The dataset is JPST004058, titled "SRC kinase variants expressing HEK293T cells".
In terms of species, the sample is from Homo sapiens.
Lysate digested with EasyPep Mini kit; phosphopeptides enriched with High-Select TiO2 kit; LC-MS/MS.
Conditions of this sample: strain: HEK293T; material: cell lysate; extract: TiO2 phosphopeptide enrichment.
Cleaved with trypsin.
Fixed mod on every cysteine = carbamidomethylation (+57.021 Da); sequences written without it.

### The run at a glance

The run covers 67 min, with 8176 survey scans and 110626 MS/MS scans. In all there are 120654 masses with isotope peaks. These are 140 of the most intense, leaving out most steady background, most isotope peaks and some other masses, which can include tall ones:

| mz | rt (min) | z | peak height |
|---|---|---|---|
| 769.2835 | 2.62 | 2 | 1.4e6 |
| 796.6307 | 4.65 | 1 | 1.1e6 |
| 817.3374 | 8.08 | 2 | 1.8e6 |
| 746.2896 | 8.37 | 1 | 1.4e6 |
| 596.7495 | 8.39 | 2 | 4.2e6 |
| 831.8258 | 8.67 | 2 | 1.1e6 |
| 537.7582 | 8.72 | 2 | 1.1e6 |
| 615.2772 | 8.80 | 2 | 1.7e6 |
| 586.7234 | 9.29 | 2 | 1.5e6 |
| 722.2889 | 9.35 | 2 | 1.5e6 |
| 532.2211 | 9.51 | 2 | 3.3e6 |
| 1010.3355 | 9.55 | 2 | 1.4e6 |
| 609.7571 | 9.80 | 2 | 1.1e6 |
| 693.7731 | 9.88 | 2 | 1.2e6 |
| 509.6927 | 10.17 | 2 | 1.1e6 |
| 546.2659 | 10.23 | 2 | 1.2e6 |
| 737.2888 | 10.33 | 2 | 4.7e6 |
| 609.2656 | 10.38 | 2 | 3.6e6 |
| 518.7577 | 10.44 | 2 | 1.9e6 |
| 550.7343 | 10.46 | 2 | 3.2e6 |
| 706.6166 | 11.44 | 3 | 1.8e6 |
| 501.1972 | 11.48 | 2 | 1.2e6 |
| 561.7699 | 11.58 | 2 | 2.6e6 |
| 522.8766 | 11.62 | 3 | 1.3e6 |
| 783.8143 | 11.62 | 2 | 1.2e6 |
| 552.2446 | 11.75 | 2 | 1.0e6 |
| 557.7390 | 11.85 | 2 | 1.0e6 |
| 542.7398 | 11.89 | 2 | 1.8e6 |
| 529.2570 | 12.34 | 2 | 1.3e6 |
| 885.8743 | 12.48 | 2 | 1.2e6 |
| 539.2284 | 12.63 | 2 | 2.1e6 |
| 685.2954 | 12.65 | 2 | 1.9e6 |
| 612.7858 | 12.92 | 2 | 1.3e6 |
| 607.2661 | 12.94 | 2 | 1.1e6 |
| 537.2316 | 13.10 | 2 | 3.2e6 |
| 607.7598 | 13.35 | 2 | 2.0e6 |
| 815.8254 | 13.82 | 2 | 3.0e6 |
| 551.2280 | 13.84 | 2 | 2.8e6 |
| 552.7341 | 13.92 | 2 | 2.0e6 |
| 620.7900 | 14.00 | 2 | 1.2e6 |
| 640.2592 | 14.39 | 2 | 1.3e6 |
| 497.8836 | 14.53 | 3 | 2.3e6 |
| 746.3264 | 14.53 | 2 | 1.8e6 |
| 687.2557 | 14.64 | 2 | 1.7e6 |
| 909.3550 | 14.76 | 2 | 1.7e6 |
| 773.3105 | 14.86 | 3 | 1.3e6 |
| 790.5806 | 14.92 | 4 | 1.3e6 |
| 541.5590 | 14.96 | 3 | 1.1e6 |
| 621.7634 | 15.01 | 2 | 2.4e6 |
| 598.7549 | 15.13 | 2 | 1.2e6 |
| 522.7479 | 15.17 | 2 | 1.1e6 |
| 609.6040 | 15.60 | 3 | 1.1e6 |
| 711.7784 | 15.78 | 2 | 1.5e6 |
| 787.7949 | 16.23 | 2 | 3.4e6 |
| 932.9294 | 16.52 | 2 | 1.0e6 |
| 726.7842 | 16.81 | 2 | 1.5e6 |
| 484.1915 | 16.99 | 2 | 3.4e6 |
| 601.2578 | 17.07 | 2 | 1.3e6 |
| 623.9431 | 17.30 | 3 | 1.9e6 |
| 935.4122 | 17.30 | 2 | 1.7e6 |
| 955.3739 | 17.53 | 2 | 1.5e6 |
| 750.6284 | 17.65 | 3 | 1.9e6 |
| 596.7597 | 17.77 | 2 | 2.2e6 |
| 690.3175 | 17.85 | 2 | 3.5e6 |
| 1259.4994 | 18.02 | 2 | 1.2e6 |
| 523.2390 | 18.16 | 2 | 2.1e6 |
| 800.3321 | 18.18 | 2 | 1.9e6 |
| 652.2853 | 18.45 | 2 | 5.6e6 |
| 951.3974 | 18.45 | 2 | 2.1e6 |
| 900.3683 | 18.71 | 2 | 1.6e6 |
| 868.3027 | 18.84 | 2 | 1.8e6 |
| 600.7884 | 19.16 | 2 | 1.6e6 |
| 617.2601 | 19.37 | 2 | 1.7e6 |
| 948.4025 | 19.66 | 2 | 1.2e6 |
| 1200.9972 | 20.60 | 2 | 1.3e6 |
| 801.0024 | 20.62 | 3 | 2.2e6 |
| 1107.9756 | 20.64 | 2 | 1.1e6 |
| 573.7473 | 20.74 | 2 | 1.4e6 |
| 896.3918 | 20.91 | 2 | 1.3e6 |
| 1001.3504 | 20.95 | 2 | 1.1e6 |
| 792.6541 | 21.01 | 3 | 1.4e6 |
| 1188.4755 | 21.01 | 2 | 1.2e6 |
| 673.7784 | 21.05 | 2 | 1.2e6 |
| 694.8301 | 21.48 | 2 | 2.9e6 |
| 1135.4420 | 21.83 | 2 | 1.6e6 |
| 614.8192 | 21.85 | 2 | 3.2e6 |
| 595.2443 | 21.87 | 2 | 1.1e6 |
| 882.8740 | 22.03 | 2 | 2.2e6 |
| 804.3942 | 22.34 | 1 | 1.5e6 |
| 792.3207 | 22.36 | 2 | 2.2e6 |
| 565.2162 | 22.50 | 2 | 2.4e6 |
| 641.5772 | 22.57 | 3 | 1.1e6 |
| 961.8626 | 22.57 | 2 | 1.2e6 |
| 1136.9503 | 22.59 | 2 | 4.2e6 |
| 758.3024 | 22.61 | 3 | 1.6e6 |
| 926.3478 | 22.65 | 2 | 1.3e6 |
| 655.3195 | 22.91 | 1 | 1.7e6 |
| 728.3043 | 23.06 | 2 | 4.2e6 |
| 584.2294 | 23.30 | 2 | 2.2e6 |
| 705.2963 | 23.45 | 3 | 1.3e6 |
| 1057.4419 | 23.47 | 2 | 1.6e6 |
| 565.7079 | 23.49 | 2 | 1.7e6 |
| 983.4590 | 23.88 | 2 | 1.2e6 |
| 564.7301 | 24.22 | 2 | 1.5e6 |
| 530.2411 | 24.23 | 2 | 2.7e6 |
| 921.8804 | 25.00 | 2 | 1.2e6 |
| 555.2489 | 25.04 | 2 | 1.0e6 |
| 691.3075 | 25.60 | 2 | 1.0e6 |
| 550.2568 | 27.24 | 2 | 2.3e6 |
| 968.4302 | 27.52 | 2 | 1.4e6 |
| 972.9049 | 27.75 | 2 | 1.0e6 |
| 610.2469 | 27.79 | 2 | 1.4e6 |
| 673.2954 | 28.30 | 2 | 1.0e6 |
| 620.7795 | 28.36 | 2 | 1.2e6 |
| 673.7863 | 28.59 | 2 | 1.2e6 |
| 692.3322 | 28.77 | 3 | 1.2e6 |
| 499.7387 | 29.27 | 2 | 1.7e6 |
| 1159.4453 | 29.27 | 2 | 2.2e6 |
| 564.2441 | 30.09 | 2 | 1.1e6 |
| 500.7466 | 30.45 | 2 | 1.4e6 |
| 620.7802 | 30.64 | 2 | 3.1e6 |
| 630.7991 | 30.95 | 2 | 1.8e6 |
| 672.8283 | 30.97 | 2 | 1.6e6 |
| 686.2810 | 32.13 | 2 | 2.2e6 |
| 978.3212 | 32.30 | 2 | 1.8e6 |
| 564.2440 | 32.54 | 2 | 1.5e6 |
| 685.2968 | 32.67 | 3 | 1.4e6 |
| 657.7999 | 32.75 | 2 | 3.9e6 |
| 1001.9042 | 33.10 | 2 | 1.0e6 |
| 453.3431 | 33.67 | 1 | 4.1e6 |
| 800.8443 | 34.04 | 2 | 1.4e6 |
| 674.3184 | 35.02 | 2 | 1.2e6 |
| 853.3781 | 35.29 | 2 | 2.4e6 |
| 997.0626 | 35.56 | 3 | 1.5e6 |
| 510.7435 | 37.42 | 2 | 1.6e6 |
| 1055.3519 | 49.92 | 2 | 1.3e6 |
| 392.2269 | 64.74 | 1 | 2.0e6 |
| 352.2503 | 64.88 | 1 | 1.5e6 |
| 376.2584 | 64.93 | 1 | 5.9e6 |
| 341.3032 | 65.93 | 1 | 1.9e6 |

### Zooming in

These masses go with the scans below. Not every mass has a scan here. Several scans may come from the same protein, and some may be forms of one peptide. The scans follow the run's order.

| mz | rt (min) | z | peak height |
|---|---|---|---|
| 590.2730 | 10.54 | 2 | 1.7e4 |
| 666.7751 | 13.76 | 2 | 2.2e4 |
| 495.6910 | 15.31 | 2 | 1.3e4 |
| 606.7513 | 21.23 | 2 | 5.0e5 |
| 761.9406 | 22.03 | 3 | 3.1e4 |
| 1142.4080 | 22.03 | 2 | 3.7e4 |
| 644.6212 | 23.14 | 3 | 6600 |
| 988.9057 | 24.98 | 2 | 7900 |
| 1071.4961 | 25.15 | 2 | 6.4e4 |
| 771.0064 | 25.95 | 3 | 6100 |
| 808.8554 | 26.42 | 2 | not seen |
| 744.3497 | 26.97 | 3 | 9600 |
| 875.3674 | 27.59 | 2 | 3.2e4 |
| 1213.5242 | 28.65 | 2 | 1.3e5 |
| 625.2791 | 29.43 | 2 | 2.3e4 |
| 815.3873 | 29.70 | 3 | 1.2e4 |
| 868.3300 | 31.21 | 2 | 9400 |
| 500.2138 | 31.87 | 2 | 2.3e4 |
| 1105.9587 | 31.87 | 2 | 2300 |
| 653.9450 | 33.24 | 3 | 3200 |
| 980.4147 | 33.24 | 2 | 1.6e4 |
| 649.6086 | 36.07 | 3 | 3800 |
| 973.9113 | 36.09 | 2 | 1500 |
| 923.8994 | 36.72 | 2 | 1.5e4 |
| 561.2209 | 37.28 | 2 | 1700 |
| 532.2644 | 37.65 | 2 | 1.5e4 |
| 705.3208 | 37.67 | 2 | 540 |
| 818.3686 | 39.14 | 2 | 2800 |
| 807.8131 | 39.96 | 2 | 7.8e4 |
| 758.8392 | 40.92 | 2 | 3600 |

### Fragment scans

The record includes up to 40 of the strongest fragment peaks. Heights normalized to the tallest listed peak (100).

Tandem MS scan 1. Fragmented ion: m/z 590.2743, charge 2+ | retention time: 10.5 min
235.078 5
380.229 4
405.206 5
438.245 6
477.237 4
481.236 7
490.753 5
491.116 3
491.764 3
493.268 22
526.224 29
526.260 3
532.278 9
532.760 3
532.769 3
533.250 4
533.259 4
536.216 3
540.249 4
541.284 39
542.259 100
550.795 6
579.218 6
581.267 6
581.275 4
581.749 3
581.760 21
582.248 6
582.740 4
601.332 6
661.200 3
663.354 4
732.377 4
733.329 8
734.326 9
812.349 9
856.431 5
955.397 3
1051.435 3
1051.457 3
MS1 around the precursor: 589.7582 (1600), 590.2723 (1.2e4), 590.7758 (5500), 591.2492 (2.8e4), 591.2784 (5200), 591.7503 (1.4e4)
Leading candidate: KPEGS[+79.9663]PVTER [strong]
From: DNA polymerase epsilon catalytic subunit A (POLE, Q07864)
Marked peaks: 405.206 y3, 477.237 y9-98^2, 481.236 b5-98, 526.224 y9^2, 541.284 prec-98^2, 579.218 b5, 581.267 prec-18^2, 581.760 prec-17^2, 601.332 y5, 856.431 y8-98, 1051.435 y9

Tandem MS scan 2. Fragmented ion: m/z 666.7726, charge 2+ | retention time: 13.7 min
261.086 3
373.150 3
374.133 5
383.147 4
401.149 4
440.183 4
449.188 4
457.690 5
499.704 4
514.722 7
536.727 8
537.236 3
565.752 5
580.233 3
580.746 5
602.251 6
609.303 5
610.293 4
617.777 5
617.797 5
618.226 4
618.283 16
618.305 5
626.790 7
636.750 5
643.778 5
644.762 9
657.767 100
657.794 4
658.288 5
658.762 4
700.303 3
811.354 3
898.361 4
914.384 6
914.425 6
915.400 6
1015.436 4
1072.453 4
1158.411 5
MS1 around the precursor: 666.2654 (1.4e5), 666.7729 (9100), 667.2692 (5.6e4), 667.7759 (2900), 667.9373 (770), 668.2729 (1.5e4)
Leading candidate: EMGTPGY[+79.9663]RGER [very strong]
From: Ribosomal protein uL30-like (RPL7L1, Q6DKI1)
Marked peaks: 261.086 b2, 401.149 b4-18, 449.188 y7-17^2, 457.690 y7^2, 499.704 y8-17^2, 536.727 y9^2, 602.251 y10^2, 617.777 prec-98^2, 657.767 prec-18^2, 914.384 y7, 1015.436 y8, 1072.453 y9, 1158.411 b10

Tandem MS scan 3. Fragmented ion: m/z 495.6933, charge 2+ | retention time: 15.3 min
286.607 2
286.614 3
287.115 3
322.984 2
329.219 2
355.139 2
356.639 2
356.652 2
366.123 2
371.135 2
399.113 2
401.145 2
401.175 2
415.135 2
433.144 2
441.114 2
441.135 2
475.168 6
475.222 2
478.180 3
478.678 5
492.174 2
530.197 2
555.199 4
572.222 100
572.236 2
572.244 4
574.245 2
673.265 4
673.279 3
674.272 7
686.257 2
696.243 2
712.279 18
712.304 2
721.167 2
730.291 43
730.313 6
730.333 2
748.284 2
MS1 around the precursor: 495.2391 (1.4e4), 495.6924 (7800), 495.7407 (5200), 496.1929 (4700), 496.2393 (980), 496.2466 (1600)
Against scan 2, the neutral mass is about 342.16 Da lighter. Shifted by that mass, divided by the ion's charge: that scan's y7 to 572.222 (y4 here), y7^2 to 286.614 (y4^2 here), y8 to 673.265 (y5 here), y9 to 730.291 (y6 here).
Leading candidate: EMGTPGY[+79.9663]R [very strong]
From: Ribosomal protein uL30-like (RPL7L1, Q6DKI1)
Marked peaks: 286.614 y4^2, 356.639 y6-18^2, 401.145 b4-18, 475.168 y3, 555.199 y4-17, 572.222 y4, 673.265 y5, 712.279 y6-18, 730.291 y6

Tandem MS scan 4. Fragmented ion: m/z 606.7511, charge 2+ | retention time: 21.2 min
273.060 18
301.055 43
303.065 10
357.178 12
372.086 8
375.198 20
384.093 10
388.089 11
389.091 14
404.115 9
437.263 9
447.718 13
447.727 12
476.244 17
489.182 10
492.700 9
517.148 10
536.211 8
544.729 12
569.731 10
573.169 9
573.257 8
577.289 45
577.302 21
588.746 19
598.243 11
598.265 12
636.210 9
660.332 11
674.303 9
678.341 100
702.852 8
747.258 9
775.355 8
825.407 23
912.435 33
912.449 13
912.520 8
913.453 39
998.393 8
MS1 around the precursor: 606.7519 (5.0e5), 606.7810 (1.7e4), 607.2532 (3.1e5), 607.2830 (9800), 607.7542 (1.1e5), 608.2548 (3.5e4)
Leading candidate: GY[+79.9663]SFTTTAER [very strong]
From: Actin, cytoplasmic 2 (ACTG1, P63261) (or a close relative)
Marked peaks: 273.060 a2, 301.055 b2, 375.198 y3, 388.089 b3, 447.718 y8-18^2, 476.244 y4, 517.148 b4-18, 569.731 y9-17^2, 577.289 y5, 598.243 prec-17^2, 636.210 b5, 660.332 y6-18, 678.341 y6, 825.407 y7, 912.449 y8

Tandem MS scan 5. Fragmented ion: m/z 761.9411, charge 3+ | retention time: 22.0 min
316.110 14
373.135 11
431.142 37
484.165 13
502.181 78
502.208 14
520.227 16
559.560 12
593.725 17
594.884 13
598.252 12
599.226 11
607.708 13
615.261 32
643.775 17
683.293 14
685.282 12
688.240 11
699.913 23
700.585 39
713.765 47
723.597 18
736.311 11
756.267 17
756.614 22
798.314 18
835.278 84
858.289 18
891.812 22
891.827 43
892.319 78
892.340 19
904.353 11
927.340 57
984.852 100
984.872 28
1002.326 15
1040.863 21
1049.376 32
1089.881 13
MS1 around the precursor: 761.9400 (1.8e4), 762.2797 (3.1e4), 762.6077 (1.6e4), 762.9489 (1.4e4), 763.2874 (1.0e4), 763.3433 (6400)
Leading candidate: DAEDAIY[+79.9663]GRN[+0.9840]GY[+79.9663]DYGQCR [strong]
From: Serine/arginine-rich splicing factor 9 (SRSF9, Q13242)
Marked peaks: 316.110 b3, 431.142 b4, 484.165 b5-18, 502.181 b5, 520.227 y4, 593.725 b10^2, 615.261 b6, 683.293 y5, 713.765 y11^2, 723.597 y17^3, 756.267 prec-17^3, 798.314 y6, 835.278 y12^2, 858.289 b7, 891.827 y13^2, 927.340 y14^2, 984.852 y15^2, 1040.863 y16-17^2, 1049.376 y16^2

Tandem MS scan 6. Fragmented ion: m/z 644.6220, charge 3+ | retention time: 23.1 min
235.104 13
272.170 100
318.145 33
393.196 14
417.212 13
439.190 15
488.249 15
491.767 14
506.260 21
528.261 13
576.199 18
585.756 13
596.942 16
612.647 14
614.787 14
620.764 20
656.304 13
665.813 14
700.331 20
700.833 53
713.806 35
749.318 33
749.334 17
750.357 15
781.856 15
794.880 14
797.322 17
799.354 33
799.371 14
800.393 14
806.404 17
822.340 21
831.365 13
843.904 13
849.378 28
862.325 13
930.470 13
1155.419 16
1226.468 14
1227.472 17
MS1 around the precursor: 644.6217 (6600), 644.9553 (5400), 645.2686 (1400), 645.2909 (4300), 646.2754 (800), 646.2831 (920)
Leading candidate: FSTVAGESGS[+79.9663]ADTVRDPR [weak]; alternatively FSTVAGESGSADT[+79.9663]VRDPR [very weak]; alternatively FSTVAGES[+79.9663]GSADTVRDPR [very weak]
From: Catalase (CAT, P04040)
Marked peaks for the first candidate: 235.104 b2, 272.170 y2, 318.145 b3-18, 417.212 b4-18, 488.249 b5-18, 506.260 b5, 528.261 y10-98^2, 620.764 y11^2, 700.331 y14-98^2, 713.806 y13^2, 749.318 y14^2, 781.856 b16-98^2, 800.393 y16-98^2, 822.340 b16-17^2, 843.904 y17-98^2, 849.378 y16^2

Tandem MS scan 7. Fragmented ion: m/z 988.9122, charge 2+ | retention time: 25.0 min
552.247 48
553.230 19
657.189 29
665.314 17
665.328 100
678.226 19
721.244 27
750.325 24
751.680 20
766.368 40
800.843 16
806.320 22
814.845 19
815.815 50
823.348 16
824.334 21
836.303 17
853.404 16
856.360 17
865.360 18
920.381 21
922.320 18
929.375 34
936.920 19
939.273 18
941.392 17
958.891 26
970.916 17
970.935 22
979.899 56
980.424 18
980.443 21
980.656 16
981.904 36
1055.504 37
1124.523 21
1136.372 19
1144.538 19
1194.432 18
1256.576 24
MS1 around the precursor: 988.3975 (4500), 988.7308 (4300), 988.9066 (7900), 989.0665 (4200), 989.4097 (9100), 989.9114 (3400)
Leading candidate: HGDEIITSTTSNY[+79.9663]ETQT [strong]; alternatively HGDEIITSTTSNYET[+79.9663]QT [very weak]
From: Pre-mRNA-processing-splicing factor 8 (PRPF8, Q6P2Q9)
Marked peaks for the first candidate: 552.247 b5, 665.328 b6, 721.244 y5, 766.368 b7, 806.320 b14-17^2, 853.404 b8, 856.360 b15-18^2, 865.360 b15^2, 920.381 b16-18^2, 922.320 y7, 929.375 b16^2, 979.899 prec-18^2, 1055.504 b10, 1124.523 b11-18, 1194.432 y10-17, 1256.576 b12

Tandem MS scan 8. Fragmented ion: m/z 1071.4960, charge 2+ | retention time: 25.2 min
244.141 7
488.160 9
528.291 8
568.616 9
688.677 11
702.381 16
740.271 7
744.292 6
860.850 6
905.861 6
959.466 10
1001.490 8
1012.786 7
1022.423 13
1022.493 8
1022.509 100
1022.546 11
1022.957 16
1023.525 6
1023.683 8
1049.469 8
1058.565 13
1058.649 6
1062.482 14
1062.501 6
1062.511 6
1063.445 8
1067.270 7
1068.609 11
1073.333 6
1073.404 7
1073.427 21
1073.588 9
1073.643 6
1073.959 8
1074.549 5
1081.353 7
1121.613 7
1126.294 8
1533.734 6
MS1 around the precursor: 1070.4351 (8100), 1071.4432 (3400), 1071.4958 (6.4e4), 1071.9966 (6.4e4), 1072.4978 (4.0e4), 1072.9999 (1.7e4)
Leading candidate: SRTS[+79.9663]VQTEDDQLIAGQSAR [very weak]; alternatively SRTSVQT[+79.9663]EDDQLIAGQSAR [very weak]; alternatively SRT[+79.9663]SVQTEDDQLIAGQSAR [very weak]; alternatively S[+79.9663]RTSVQTEDDQLIAGQSAR [very weak]
From: Catenin alpha-1 (CTNNA1, P35221) (or a close relative), if the peptide is right
Marked peaks for the first candidate: 244.141 b2, 488.160 internal EDDQ, 702.381 y7, 1022.509 prec-98^2, 1058.565 y10, 1062.482 prec-18^2

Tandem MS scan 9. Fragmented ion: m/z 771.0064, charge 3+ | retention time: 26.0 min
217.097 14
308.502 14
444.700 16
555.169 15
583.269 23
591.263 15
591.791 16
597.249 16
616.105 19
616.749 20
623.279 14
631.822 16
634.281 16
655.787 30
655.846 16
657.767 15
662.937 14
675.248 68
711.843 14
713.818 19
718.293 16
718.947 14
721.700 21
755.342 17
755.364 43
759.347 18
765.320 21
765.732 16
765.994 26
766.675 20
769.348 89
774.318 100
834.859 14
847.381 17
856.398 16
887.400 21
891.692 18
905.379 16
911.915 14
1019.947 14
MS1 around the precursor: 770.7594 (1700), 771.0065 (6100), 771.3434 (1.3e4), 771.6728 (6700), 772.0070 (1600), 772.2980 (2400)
Leading candidate: YLTEHPDPNNENIVGY[+79.9663]NNK [strong]
From: Pre-mRNA-processing-splicing factor 8 (PRPF8, Q6P2Q9)
Marked peaks: 591.263 b10^2, 655.787 b11^2, 675.248 y5, 769.348 b13^2, 774.318 y6, 887.400 y7

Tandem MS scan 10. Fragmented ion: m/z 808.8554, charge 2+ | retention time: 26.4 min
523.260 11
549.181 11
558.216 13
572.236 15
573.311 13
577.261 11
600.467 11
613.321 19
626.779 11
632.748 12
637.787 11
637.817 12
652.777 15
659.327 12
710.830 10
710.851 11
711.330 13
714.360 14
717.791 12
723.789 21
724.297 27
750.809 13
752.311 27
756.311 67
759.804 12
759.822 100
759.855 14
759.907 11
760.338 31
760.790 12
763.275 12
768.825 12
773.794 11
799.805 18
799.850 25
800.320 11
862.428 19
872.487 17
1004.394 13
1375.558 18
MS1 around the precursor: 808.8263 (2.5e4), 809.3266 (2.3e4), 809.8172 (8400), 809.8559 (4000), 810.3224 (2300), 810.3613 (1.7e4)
Leading candidate: LQLEETM[+15.9949]PSPY[+79.9663]GR [moderate]; alternatively LQLEETM[+15.9949]PS[+79.9663]PYGR [very weak]
From: DNA topoisomerase 2-beta (TOP2B, Q02880)
Marked peaks for the first candidate: 558.216 y9-18^2, 613.321 b5, 714.360 b6, 752.311 y12^2, 756.311 y6, 759.855 prec-98^2, 799.850 prec-18^2, 1004.394 y8, 1375.558 y11

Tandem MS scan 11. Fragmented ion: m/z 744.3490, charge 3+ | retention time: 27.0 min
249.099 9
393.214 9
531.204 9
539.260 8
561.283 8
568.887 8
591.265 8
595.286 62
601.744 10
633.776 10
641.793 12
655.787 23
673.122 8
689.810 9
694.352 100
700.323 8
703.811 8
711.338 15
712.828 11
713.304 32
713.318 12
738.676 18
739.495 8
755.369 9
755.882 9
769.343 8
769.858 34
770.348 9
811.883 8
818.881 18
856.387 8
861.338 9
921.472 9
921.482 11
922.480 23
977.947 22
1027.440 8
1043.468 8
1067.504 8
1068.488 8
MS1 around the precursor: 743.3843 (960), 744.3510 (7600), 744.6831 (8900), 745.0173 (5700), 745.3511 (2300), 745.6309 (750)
Against scan 9, this peptide measures about 79.97 Da lighter. Shared peaks include scan 9's b10^2, b11^2 and b13^2. Shifted by that mass: that scan's y5 to 595.286, y6 to 694.352.
Leading candidate: YLTEHPDPNNENIVGYNNK [strong]
From: Pre-mRNA-processing-splicing factor 8 (PRPF8, Q6P2Q9)
Marked peaks: 591.265 b10^2, 595.286 y5, 655.787 b11^2, 694.352 y6, 703.811 b12-18^2, 738.676 prec-17^3, 769.343 b13^2, 818.881 b14^2, 856.387 b7, 921.482 y8, 977.947 y17^2

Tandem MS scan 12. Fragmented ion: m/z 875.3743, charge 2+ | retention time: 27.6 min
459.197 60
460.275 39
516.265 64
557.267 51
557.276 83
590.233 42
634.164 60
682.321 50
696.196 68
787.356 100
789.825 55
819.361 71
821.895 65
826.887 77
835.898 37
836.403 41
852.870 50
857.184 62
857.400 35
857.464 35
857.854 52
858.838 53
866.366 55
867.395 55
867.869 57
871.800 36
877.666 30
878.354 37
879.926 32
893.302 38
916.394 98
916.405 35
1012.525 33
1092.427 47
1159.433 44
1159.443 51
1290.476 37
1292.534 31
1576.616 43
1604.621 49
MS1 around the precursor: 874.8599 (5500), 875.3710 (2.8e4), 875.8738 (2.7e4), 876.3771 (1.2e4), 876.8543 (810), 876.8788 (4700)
Leading candidate: GRDEVTEEY[+79.9663]MELAK [very strong]
From: Histone-lysine N-methyltransferase SETD1B (SETD1B, Q9UPS6)
Marked peaks: 460.275 y4, 557.267 b5, 787.356 b7, 866.366 prec-18^2, 916.405 b8, 1092.427 y8, 1159.433 b9, 1290.476 b10, 1292.534 y10

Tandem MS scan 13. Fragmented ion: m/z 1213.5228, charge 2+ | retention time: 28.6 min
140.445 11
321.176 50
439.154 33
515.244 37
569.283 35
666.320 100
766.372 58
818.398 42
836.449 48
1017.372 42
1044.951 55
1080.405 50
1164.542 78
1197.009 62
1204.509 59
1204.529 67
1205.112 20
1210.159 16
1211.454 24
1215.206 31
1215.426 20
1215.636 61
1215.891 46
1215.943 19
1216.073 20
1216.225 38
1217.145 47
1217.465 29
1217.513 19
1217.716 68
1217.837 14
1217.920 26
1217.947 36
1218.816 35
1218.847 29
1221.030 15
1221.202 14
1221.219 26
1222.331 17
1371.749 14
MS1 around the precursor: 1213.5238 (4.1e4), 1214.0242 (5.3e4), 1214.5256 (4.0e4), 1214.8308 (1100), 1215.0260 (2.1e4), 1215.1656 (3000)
Leading candidate: HGDEIITSTTSNY[+79.9663]ETQTFSSK [weak]
From: Pre-mRNA-processing-splicing factor 8 (PRPF8, Q6P2Q9), if the peptide is right
Marked peaks: 321.176 y3, 439.154 b4, 569.283 y5, 766.372 b7, 1164.542 prec-98^2, 1204.509 prec-18^2

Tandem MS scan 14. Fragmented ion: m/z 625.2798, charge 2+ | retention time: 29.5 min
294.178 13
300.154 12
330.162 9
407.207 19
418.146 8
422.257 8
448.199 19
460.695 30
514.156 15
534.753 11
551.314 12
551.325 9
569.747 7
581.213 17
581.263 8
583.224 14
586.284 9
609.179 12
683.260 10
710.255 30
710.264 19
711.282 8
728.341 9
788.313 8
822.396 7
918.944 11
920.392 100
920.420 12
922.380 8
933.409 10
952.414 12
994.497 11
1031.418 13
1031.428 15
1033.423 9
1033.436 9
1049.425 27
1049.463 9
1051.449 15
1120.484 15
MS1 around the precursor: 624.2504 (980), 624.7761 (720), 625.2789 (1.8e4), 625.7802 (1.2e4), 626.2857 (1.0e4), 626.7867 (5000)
Leading candidate: TVEPLEYY[+79.9663]R [strong]; alternatively TVEPLEY[+79.9663]YR [very weak]
From: Exosome complex component RRP43 (EXOSC8, Q96B26)
Marked peaks for the first candidate: 330.162 b3, 418.146 y2, 460.695 y6^2, 581.213 y3, 710.255 y4, 920.392 y6, 1031.428 y7-18, 1049.425 y7

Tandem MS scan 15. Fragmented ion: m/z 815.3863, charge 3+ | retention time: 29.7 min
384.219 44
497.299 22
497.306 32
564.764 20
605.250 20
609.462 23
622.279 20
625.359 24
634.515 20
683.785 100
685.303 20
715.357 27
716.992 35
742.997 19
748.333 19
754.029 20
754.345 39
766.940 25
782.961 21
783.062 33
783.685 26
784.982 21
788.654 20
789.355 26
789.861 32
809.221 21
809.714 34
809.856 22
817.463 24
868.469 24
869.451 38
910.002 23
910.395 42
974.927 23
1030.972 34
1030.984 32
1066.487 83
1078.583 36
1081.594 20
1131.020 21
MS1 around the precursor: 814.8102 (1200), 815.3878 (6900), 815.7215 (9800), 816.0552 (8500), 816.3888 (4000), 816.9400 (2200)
Leading candidate: no confident match

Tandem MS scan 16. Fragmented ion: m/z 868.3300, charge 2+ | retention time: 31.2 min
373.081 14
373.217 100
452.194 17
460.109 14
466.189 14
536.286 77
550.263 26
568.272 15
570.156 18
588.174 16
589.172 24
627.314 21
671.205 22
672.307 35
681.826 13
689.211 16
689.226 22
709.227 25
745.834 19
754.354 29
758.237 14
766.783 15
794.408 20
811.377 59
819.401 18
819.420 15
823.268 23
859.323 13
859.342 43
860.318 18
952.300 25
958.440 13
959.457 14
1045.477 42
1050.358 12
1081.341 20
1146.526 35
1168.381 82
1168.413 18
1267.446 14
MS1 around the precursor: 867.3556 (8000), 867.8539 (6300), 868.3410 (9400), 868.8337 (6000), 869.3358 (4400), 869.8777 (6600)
Leading candidate: FGYTVSEENY[+79.9663]MCR [very strong]
From: Glucosamine 6-phosphate N-acetyltransferase (GNPNAT1, Q96EK6)
Marked peaks: 466.189 y3, 550.263 b5-18, 568.272 b5, 709.227 y4, 823.268 y5, 859.323 prec-18^2, 952.300 y6, 1081.341 y7, 1168.381 y8, 1267.446 y9

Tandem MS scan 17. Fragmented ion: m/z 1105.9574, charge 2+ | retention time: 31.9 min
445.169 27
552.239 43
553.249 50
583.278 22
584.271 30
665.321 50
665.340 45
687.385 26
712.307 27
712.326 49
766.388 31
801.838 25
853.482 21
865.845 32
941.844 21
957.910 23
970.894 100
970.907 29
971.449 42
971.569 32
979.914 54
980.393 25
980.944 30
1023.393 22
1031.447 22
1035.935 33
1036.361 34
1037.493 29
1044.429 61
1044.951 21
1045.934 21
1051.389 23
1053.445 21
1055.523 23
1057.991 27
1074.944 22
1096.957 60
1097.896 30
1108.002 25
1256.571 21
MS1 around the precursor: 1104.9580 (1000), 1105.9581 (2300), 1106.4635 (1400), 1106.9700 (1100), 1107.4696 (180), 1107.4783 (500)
Relative to scan 7, the neutral mass is about 234.09 Da heavier. Recurring here: scan 7's b5, b6 and b12.
Leading candidate: HGDEIITSTTSNY[+79.9663]ETQTFS [moderate]; alternatively HGDEIITS[+79.9663]TTSNYETQTFS [very weak]
From: Pre-mRNA-processing-splicing factor 8 (PRPF8, Q6P2Q9), if the peptide is right
Marked peaks for the first candidate: 552.239 b5, 583.278 y5, 665.321 b6, 712.307 y6, 766.388 b7, 970.894 b17-18^2, 979.914 b17^2, 1037.493 b10-18, 1044.429 b18-18^2, 1051.389 y8-18, 1053.445 b18^2, 1096.957 prec-18^2, 1256.571 b12

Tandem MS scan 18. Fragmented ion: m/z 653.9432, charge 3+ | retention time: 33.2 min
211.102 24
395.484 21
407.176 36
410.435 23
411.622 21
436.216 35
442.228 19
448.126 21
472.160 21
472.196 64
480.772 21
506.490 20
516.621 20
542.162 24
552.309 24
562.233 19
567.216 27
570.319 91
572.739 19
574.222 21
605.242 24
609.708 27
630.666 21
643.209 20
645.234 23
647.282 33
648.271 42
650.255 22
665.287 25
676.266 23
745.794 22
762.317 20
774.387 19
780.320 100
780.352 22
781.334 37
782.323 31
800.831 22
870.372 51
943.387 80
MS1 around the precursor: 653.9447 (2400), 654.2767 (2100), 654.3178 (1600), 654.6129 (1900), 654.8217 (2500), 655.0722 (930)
Leading candidate: QITQVY[+79.9663]GFYDECQTK [strong]
From: Serine/threonine-protein phosphatase 6 catalytic subunit (PPP6C, O00743)
Marked peaks: 448.126 internal Y[+79.9663]GF, 472.196 y7^2, 552.309 b5-18, 570.319 b5, 647.282 y5-18, 648.271 prec-17^3, 665.287 y5, 762.317 y6-18, 780.320 y6, 870.372 b7, 943.387 y7

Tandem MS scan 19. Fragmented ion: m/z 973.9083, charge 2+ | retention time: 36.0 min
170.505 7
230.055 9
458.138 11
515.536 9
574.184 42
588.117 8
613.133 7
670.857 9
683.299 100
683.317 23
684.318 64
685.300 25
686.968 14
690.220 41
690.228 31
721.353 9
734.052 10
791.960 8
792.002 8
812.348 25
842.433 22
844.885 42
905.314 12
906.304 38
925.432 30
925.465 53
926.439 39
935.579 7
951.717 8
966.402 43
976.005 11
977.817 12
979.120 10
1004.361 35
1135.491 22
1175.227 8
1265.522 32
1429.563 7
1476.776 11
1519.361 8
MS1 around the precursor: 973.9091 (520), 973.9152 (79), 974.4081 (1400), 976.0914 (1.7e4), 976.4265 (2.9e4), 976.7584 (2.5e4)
Leading candidate: SGDVY[+79.9663]SFSVLEPHGCGR [weak]; alternatively SGDVYS[+79.9663]FSVLEPHGCGR [very weak]; alternatively S[+79.9663]GDVYSFSVLEPHGCGR [very weak]
From: tRNA (guanine-N(7)-)-methyltransferase non-catalytic subunit WDR4 (WDR4, P57081), if the peptide is right
Marked peaks for the first candidate: 683.299 y6, 812.348 y7, 905.314 b8-18, 925.432 y8, 1004.361 b9-18, 1135.491 b10

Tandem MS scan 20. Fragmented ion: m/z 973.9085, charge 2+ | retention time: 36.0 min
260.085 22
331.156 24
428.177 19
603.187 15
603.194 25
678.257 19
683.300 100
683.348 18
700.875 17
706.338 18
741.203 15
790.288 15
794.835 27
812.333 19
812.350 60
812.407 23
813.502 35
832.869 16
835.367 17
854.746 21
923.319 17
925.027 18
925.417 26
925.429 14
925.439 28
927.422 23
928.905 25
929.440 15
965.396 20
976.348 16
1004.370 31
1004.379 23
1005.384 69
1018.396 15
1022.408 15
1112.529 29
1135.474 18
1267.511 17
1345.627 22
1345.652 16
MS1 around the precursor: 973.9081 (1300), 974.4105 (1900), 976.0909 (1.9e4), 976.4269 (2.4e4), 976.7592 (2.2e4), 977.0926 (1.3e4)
Leading candidate: SGDVY[+79.9663]SFSVLEPHGCGR [strong]
From: tRNA (guanine-N(7)-)-methyltransferase non-catalytic subunit WDR4 (WDR4, P57081)
Marked peaks: 260.085 b3, 683.300 y6, 794.835 y13^2, 812.350 y7, 835.367 y14-18^2, 923.319 b8, 925.429 y8, 965.396 prec-17^2, 1004.379 b9-18, 1135.474 b10, 1345.627 y12

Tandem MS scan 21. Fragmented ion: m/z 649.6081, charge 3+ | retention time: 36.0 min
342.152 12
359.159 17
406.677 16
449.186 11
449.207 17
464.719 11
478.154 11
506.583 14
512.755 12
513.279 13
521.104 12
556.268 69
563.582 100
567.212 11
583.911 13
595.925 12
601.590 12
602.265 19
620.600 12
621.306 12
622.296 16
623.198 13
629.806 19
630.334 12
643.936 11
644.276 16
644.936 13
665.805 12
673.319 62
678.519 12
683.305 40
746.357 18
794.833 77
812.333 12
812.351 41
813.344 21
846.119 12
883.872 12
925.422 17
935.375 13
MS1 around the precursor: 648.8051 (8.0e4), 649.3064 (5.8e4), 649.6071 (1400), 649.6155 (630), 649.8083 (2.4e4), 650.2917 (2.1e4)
The same neutral mass as scan 20, in a different charge state and at about the same time. Recurring here: that scan's y6, y7, y8 and y13^2.
Leading candidate: SGDVY[+79.9663]SFSVLEPHGCGR [very strong]
From: tRNA (guanine-N(7)-)-methyltransferase non-catalytic subunit WDR4 (WDR4, P57081)
Marked peaks: 342.152 y6^2, 359.159 b4, 406.677 y7^2, 449.186 y4, 512.755 y9^2, 556.268 y10^2, 601.590 y15^3, 620.600 y16^3, 629.806 y11^2, 643.936 prec-17^3, 673.319 y12^2, 683.305 y6, 794.833 y13^2, 812.351 y7, 925.422 y8

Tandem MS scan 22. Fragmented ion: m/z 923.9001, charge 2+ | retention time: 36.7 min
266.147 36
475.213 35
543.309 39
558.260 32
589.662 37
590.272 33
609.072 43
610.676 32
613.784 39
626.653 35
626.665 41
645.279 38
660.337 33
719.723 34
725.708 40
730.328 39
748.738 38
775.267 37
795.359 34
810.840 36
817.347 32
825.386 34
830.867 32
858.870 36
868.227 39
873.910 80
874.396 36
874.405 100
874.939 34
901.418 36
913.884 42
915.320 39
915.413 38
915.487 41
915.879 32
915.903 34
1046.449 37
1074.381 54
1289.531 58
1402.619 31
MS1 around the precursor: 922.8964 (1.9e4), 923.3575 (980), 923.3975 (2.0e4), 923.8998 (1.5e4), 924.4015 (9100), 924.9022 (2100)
Leading candidate: NGSGELSY[+79.9663]GEVMGPLEK [weak]
From: Sal-like protein 2 (SALL2, Q9Y467), if the peptide is right
Marked peaks: 543.309 y5, 558.260 b6, 645.279 b7, 1074.381 b10, 1289.531 y11, 1402.619 y12

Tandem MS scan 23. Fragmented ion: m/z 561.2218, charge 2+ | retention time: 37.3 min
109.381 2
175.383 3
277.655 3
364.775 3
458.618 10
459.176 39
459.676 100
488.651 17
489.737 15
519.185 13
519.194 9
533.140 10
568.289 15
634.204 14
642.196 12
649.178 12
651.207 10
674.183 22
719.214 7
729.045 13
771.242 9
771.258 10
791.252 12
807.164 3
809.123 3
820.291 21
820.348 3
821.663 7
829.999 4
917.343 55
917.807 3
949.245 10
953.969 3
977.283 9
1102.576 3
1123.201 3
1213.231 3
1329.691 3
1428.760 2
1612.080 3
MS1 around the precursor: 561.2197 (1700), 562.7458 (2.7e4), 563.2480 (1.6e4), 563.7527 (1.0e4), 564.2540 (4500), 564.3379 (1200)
Leading candidate: GFPWDEY[+79.9663]K [very strong]
From: FAS-associated factor 1 (FAF1, Q9UNN5)
Marked peaks: 459.176 y6^2, 519.185 y3, 674.183 internal WDEY[+79.9663], 771.242 internal PWDEY[+79.9663], 820.291 y5, 917.343 y6

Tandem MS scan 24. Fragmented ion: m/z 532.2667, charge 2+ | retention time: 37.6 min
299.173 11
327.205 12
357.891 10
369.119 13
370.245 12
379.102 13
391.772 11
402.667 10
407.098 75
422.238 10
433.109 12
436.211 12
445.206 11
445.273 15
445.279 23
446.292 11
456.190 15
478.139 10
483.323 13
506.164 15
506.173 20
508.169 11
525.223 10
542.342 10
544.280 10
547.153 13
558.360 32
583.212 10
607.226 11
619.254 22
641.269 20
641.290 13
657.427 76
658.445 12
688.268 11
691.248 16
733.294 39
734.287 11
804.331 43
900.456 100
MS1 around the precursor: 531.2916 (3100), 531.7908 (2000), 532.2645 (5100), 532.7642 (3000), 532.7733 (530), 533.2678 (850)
Leading candidate: YY[+79.9663]VLNALK [weak]; alternatively Y[+79.9663]YVLNALK [weak]
From: Pre-mRNA-processing-splicing factor 8 (PRPF8, Q6P2Q9)
Marked peaks for the first candidate: 299.173 internal LNA, 327.205 internal VLN, 379.102 a2, 407.098 b2, 445.279 y4, 456.190 internal Y[+79.9663]VL, 506.164 b3, 558.360 y5, 619.254 b4, 657.427 y6, 733.294 b5, 804.331 b6, 900.456 y7

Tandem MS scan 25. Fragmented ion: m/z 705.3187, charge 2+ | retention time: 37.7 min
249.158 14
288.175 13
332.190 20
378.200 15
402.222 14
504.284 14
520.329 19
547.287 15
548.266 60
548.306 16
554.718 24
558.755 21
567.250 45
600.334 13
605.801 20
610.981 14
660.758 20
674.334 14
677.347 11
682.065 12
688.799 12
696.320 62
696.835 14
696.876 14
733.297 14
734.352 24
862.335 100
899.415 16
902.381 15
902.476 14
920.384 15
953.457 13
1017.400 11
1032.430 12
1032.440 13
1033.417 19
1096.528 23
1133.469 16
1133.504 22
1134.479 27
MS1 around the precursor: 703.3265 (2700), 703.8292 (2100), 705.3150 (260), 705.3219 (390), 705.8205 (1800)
Leading candidate: LYTGLEY[+79.9663]DLSR [very strong]
From: Proteasome activator complex subunit 4 (PSME4, Q14997)
Marked peaks: 249.158 a2, 378.200 b3, 548.306 b5, 567.250 y9^2, 677.347 b6, 696.320 prec-18^2, 733.297 y5, 862.335 y6, 902.381 b7-18, 920.384 b7, 1017.400 b8-18, 1032.440 y8, 1133.504 y9

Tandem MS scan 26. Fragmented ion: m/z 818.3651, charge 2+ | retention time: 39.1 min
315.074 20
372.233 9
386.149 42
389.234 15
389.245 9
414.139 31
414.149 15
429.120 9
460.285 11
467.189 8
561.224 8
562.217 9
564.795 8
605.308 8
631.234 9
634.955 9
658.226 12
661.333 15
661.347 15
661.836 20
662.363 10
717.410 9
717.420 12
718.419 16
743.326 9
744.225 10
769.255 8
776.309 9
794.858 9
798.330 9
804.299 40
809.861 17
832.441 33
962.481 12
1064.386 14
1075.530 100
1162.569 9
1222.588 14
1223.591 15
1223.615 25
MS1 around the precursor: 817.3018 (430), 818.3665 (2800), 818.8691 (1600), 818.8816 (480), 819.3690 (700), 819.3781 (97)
Leading candidate: Y[+79.9663]AVFNEDGSLAELK [strong]
From: DNA polymerase epsilon catalytic subunit A (POLE, Q07864)
Marked peaks: 315.074 b2, 386.149 a3, 389.234 y3, 414.139 b3, 460.285 y4, 658.226 b5-17, 661.333 y12^2, 661.836 y12^2 M+1, 717.410 y7, 804.299 b6, 809.861 prec-17^2, 832.441 y8, 1075.530 y10, 1222.588 y11, 1223.591 y11 M+1

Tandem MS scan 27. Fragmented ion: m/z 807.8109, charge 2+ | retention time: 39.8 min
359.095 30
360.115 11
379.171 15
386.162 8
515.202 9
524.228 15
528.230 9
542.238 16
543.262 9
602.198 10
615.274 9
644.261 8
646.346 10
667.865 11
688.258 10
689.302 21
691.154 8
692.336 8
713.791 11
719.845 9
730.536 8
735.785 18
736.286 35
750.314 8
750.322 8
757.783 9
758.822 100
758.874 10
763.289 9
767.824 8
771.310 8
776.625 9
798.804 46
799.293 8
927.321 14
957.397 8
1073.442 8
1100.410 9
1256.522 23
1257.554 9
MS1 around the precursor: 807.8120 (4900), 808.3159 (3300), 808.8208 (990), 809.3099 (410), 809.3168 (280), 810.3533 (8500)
Leading candidate: GSPHYFS[+79.9663]PFRPY[+79.9663] [very strong]
From: Serine/arginine-rich splicing factor 9 (SRSF9, Q13242)
Marked peaks: 359.095 y2, 379.171 b4, 515.202 y3, 524.228 b5-18, 542.238 b5, 644.261 y4-18, 689.302 b6, 735.785 y10^2, 758.822 prec-98^2, 798.804 prec-18^2, 799.293 prec-17^2, 1100.410 b9, 1256.522 b10

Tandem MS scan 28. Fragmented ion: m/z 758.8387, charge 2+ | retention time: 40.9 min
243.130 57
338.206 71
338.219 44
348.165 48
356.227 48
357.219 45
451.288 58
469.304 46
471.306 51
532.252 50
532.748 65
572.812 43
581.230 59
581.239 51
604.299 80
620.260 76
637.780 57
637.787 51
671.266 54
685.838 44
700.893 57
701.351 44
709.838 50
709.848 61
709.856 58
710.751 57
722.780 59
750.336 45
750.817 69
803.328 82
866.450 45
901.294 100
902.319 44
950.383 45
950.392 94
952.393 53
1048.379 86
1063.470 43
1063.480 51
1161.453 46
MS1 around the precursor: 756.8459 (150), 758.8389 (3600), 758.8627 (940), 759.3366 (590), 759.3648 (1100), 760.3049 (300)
Leading candidate: ELILFS[+79.9663]NSDNER [moderate]; alternatively ELILFSNS[+79.9663]DNER [very weak]
From: DNA topoisomerase 2-beta (TOP2B, Q02880) (or a close relative)
Marked peaks for the first candidate: 243.130 b2, 338.206 b3-18, 451.288 b4-18, 469.304 b4, 532.252 y9-98^2, 532.748 y9-98^2 M+1, 581.230 y9^2, 620.260 y5, 637.780 y10^2, 709.848 prec-98^2, 750.336 prec-17^2, 803.328 y7-98, 901.294 y7, 950.392 y8-98, 1048.379 y8, 1063.480 y9-98, 1161.453 y9

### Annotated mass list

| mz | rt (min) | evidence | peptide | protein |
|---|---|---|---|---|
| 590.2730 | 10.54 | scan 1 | KPEGS[+79.9663]PVTER | POLE |
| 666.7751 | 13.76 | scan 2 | EMGTPGY[+79.9663]RGER | RPL7L1 |
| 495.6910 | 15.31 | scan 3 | EMGTPGY[+79.9663]R | RPL7L1 |
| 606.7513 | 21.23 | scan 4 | GY[+79.9663]SFTTTAER | ACTG1 (or a close relative) |
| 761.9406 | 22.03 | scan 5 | DAEDAIY[+79.9663]GRN[+0.9840]GY[+79.9663]DYGQCR | SRSF9 |
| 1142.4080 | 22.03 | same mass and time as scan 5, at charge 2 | DAEDAIY[+79.9663]GRN[+0.9840]GY[+79.9663]DYGQCR | SRSF9 |
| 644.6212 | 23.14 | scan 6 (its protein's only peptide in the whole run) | FSTVAGESGS[+79.9663]ADTVRDPR (site uncertain) | CAT (rests on one peptide) |
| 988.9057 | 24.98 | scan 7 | HGDEIITSTTSNY[+79.9663]ETQT (site uncertain) | PRPF8 |
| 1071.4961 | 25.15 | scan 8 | SRTS[+79.9663]VQTEDDQLIAGQSAR (only a guess) | CTNNA1 (or a close relative), if the peptide is right |
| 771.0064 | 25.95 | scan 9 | YLTEHPDPNNENIVGY[+79.9663]NNK | PRPF8 |
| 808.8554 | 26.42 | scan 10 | LQLEETM[+15.9949]PSPY[+79.9663]GR (site uncertain) | TOP2B |
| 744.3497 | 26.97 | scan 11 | YLTEHPDPNNENIVGYNNK | PRPF8 |
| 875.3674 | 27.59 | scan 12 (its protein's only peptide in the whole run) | GRDEVTEEY[+79.9663]MELAK | SETD1B (rests on one peptide) |
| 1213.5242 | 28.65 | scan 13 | HGDEIITSTTSNY[+79.9663]ETQTFSSK (only a guess) | PRPF8, if the peptide is right |
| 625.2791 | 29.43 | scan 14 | TVEPLEYY[+79.9663]R (site uncertain) | EXOSC8 |
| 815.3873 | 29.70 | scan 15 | unknown | - |
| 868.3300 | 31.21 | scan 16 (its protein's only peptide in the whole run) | FGYTVSEENY[+79.9663]MCR | GNPNAT1 (rests on one peptide) |
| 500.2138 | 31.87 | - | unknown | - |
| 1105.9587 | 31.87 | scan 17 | HGDEIITSTTSNY[+79.9663]ETQTFS (uncertain) | PRPF8, if the peptide is right |
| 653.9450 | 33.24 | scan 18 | QITQVY[+79.9663]GFYDECQTK | PPP6C |
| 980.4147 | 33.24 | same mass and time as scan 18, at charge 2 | QITQVY[+79.9663]GFYDECQTK | PPP6C |
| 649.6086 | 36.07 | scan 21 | SGDVY[+79.9663]SFSVLEPHGCGR | WDR4 |
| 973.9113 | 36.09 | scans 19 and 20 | SGDVY[+79.9663]SFSVLEPHGCGR | WDR4 |
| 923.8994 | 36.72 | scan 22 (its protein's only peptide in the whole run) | NGSGELSY[+79.9663]GEVMGPLEK (uncertain) | SALL2, if the peptide is right (rests on one peptide) |
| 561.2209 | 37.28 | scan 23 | GFPWDEY[+79.9663]K | FAF1 |
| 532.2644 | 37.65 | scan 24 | YY[+79.9663]VLNALK (site uncertain) | PRPF8 |
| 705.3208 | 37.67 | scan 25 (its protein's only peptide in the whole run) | LYTGLEY[+79.9663]DLSR | PSME4 (rests on one peptide) |
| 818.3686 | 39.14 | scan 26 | Y[+79.9663]AVFNEDGSLAELK | POLE |
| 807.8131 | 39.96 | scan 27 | GSPHYFS[+79.9663]PFRPY[+79.9663] | SRSF9 |
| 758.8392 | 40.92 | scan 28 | ELILFS[+79.9663]NSDNER (site uncertain) | TOP2B (or a close relative) |

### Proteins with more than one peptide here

- Scans 1 and 26: 2 peptides of DNA polymerase epsilon catalytic subunit A (POLE, Q07864). These scans cover residues 956-969 and 1083-1092 of its 2286 residues.
- Scans 2 and 3: 2 peptides of Ribosomal protein uL30-like (RPL7L1, Q6DKI1). These scans cover residues 236-246 of its 255 residues.
- Scans 5 and 27: 2 peptides of Serine/arginine-rich splicing factor 9 (SRSF9, Q13242). These scans cover residues 64-81 and 210-221 of its 221 residues.
- Scans 7, 9, 11 and 24: 3 peptides of Pre-mRNA-processing-splicing factor 8 (PRPF8, Q6P2Q9). These scans cover residues 453-460, 1113-1131 and 2050-2066 of its 2335 residues. Scans 13 and 17 may belong here too.
- Scans 10 and 28: 2 peptides of DNA topoisomerase 2-beta (TOP2B, Q02880). These scans cover residues 723-734 and 1228-1240 of its 1626 residues. 1 of the peptides could also come from a close relative.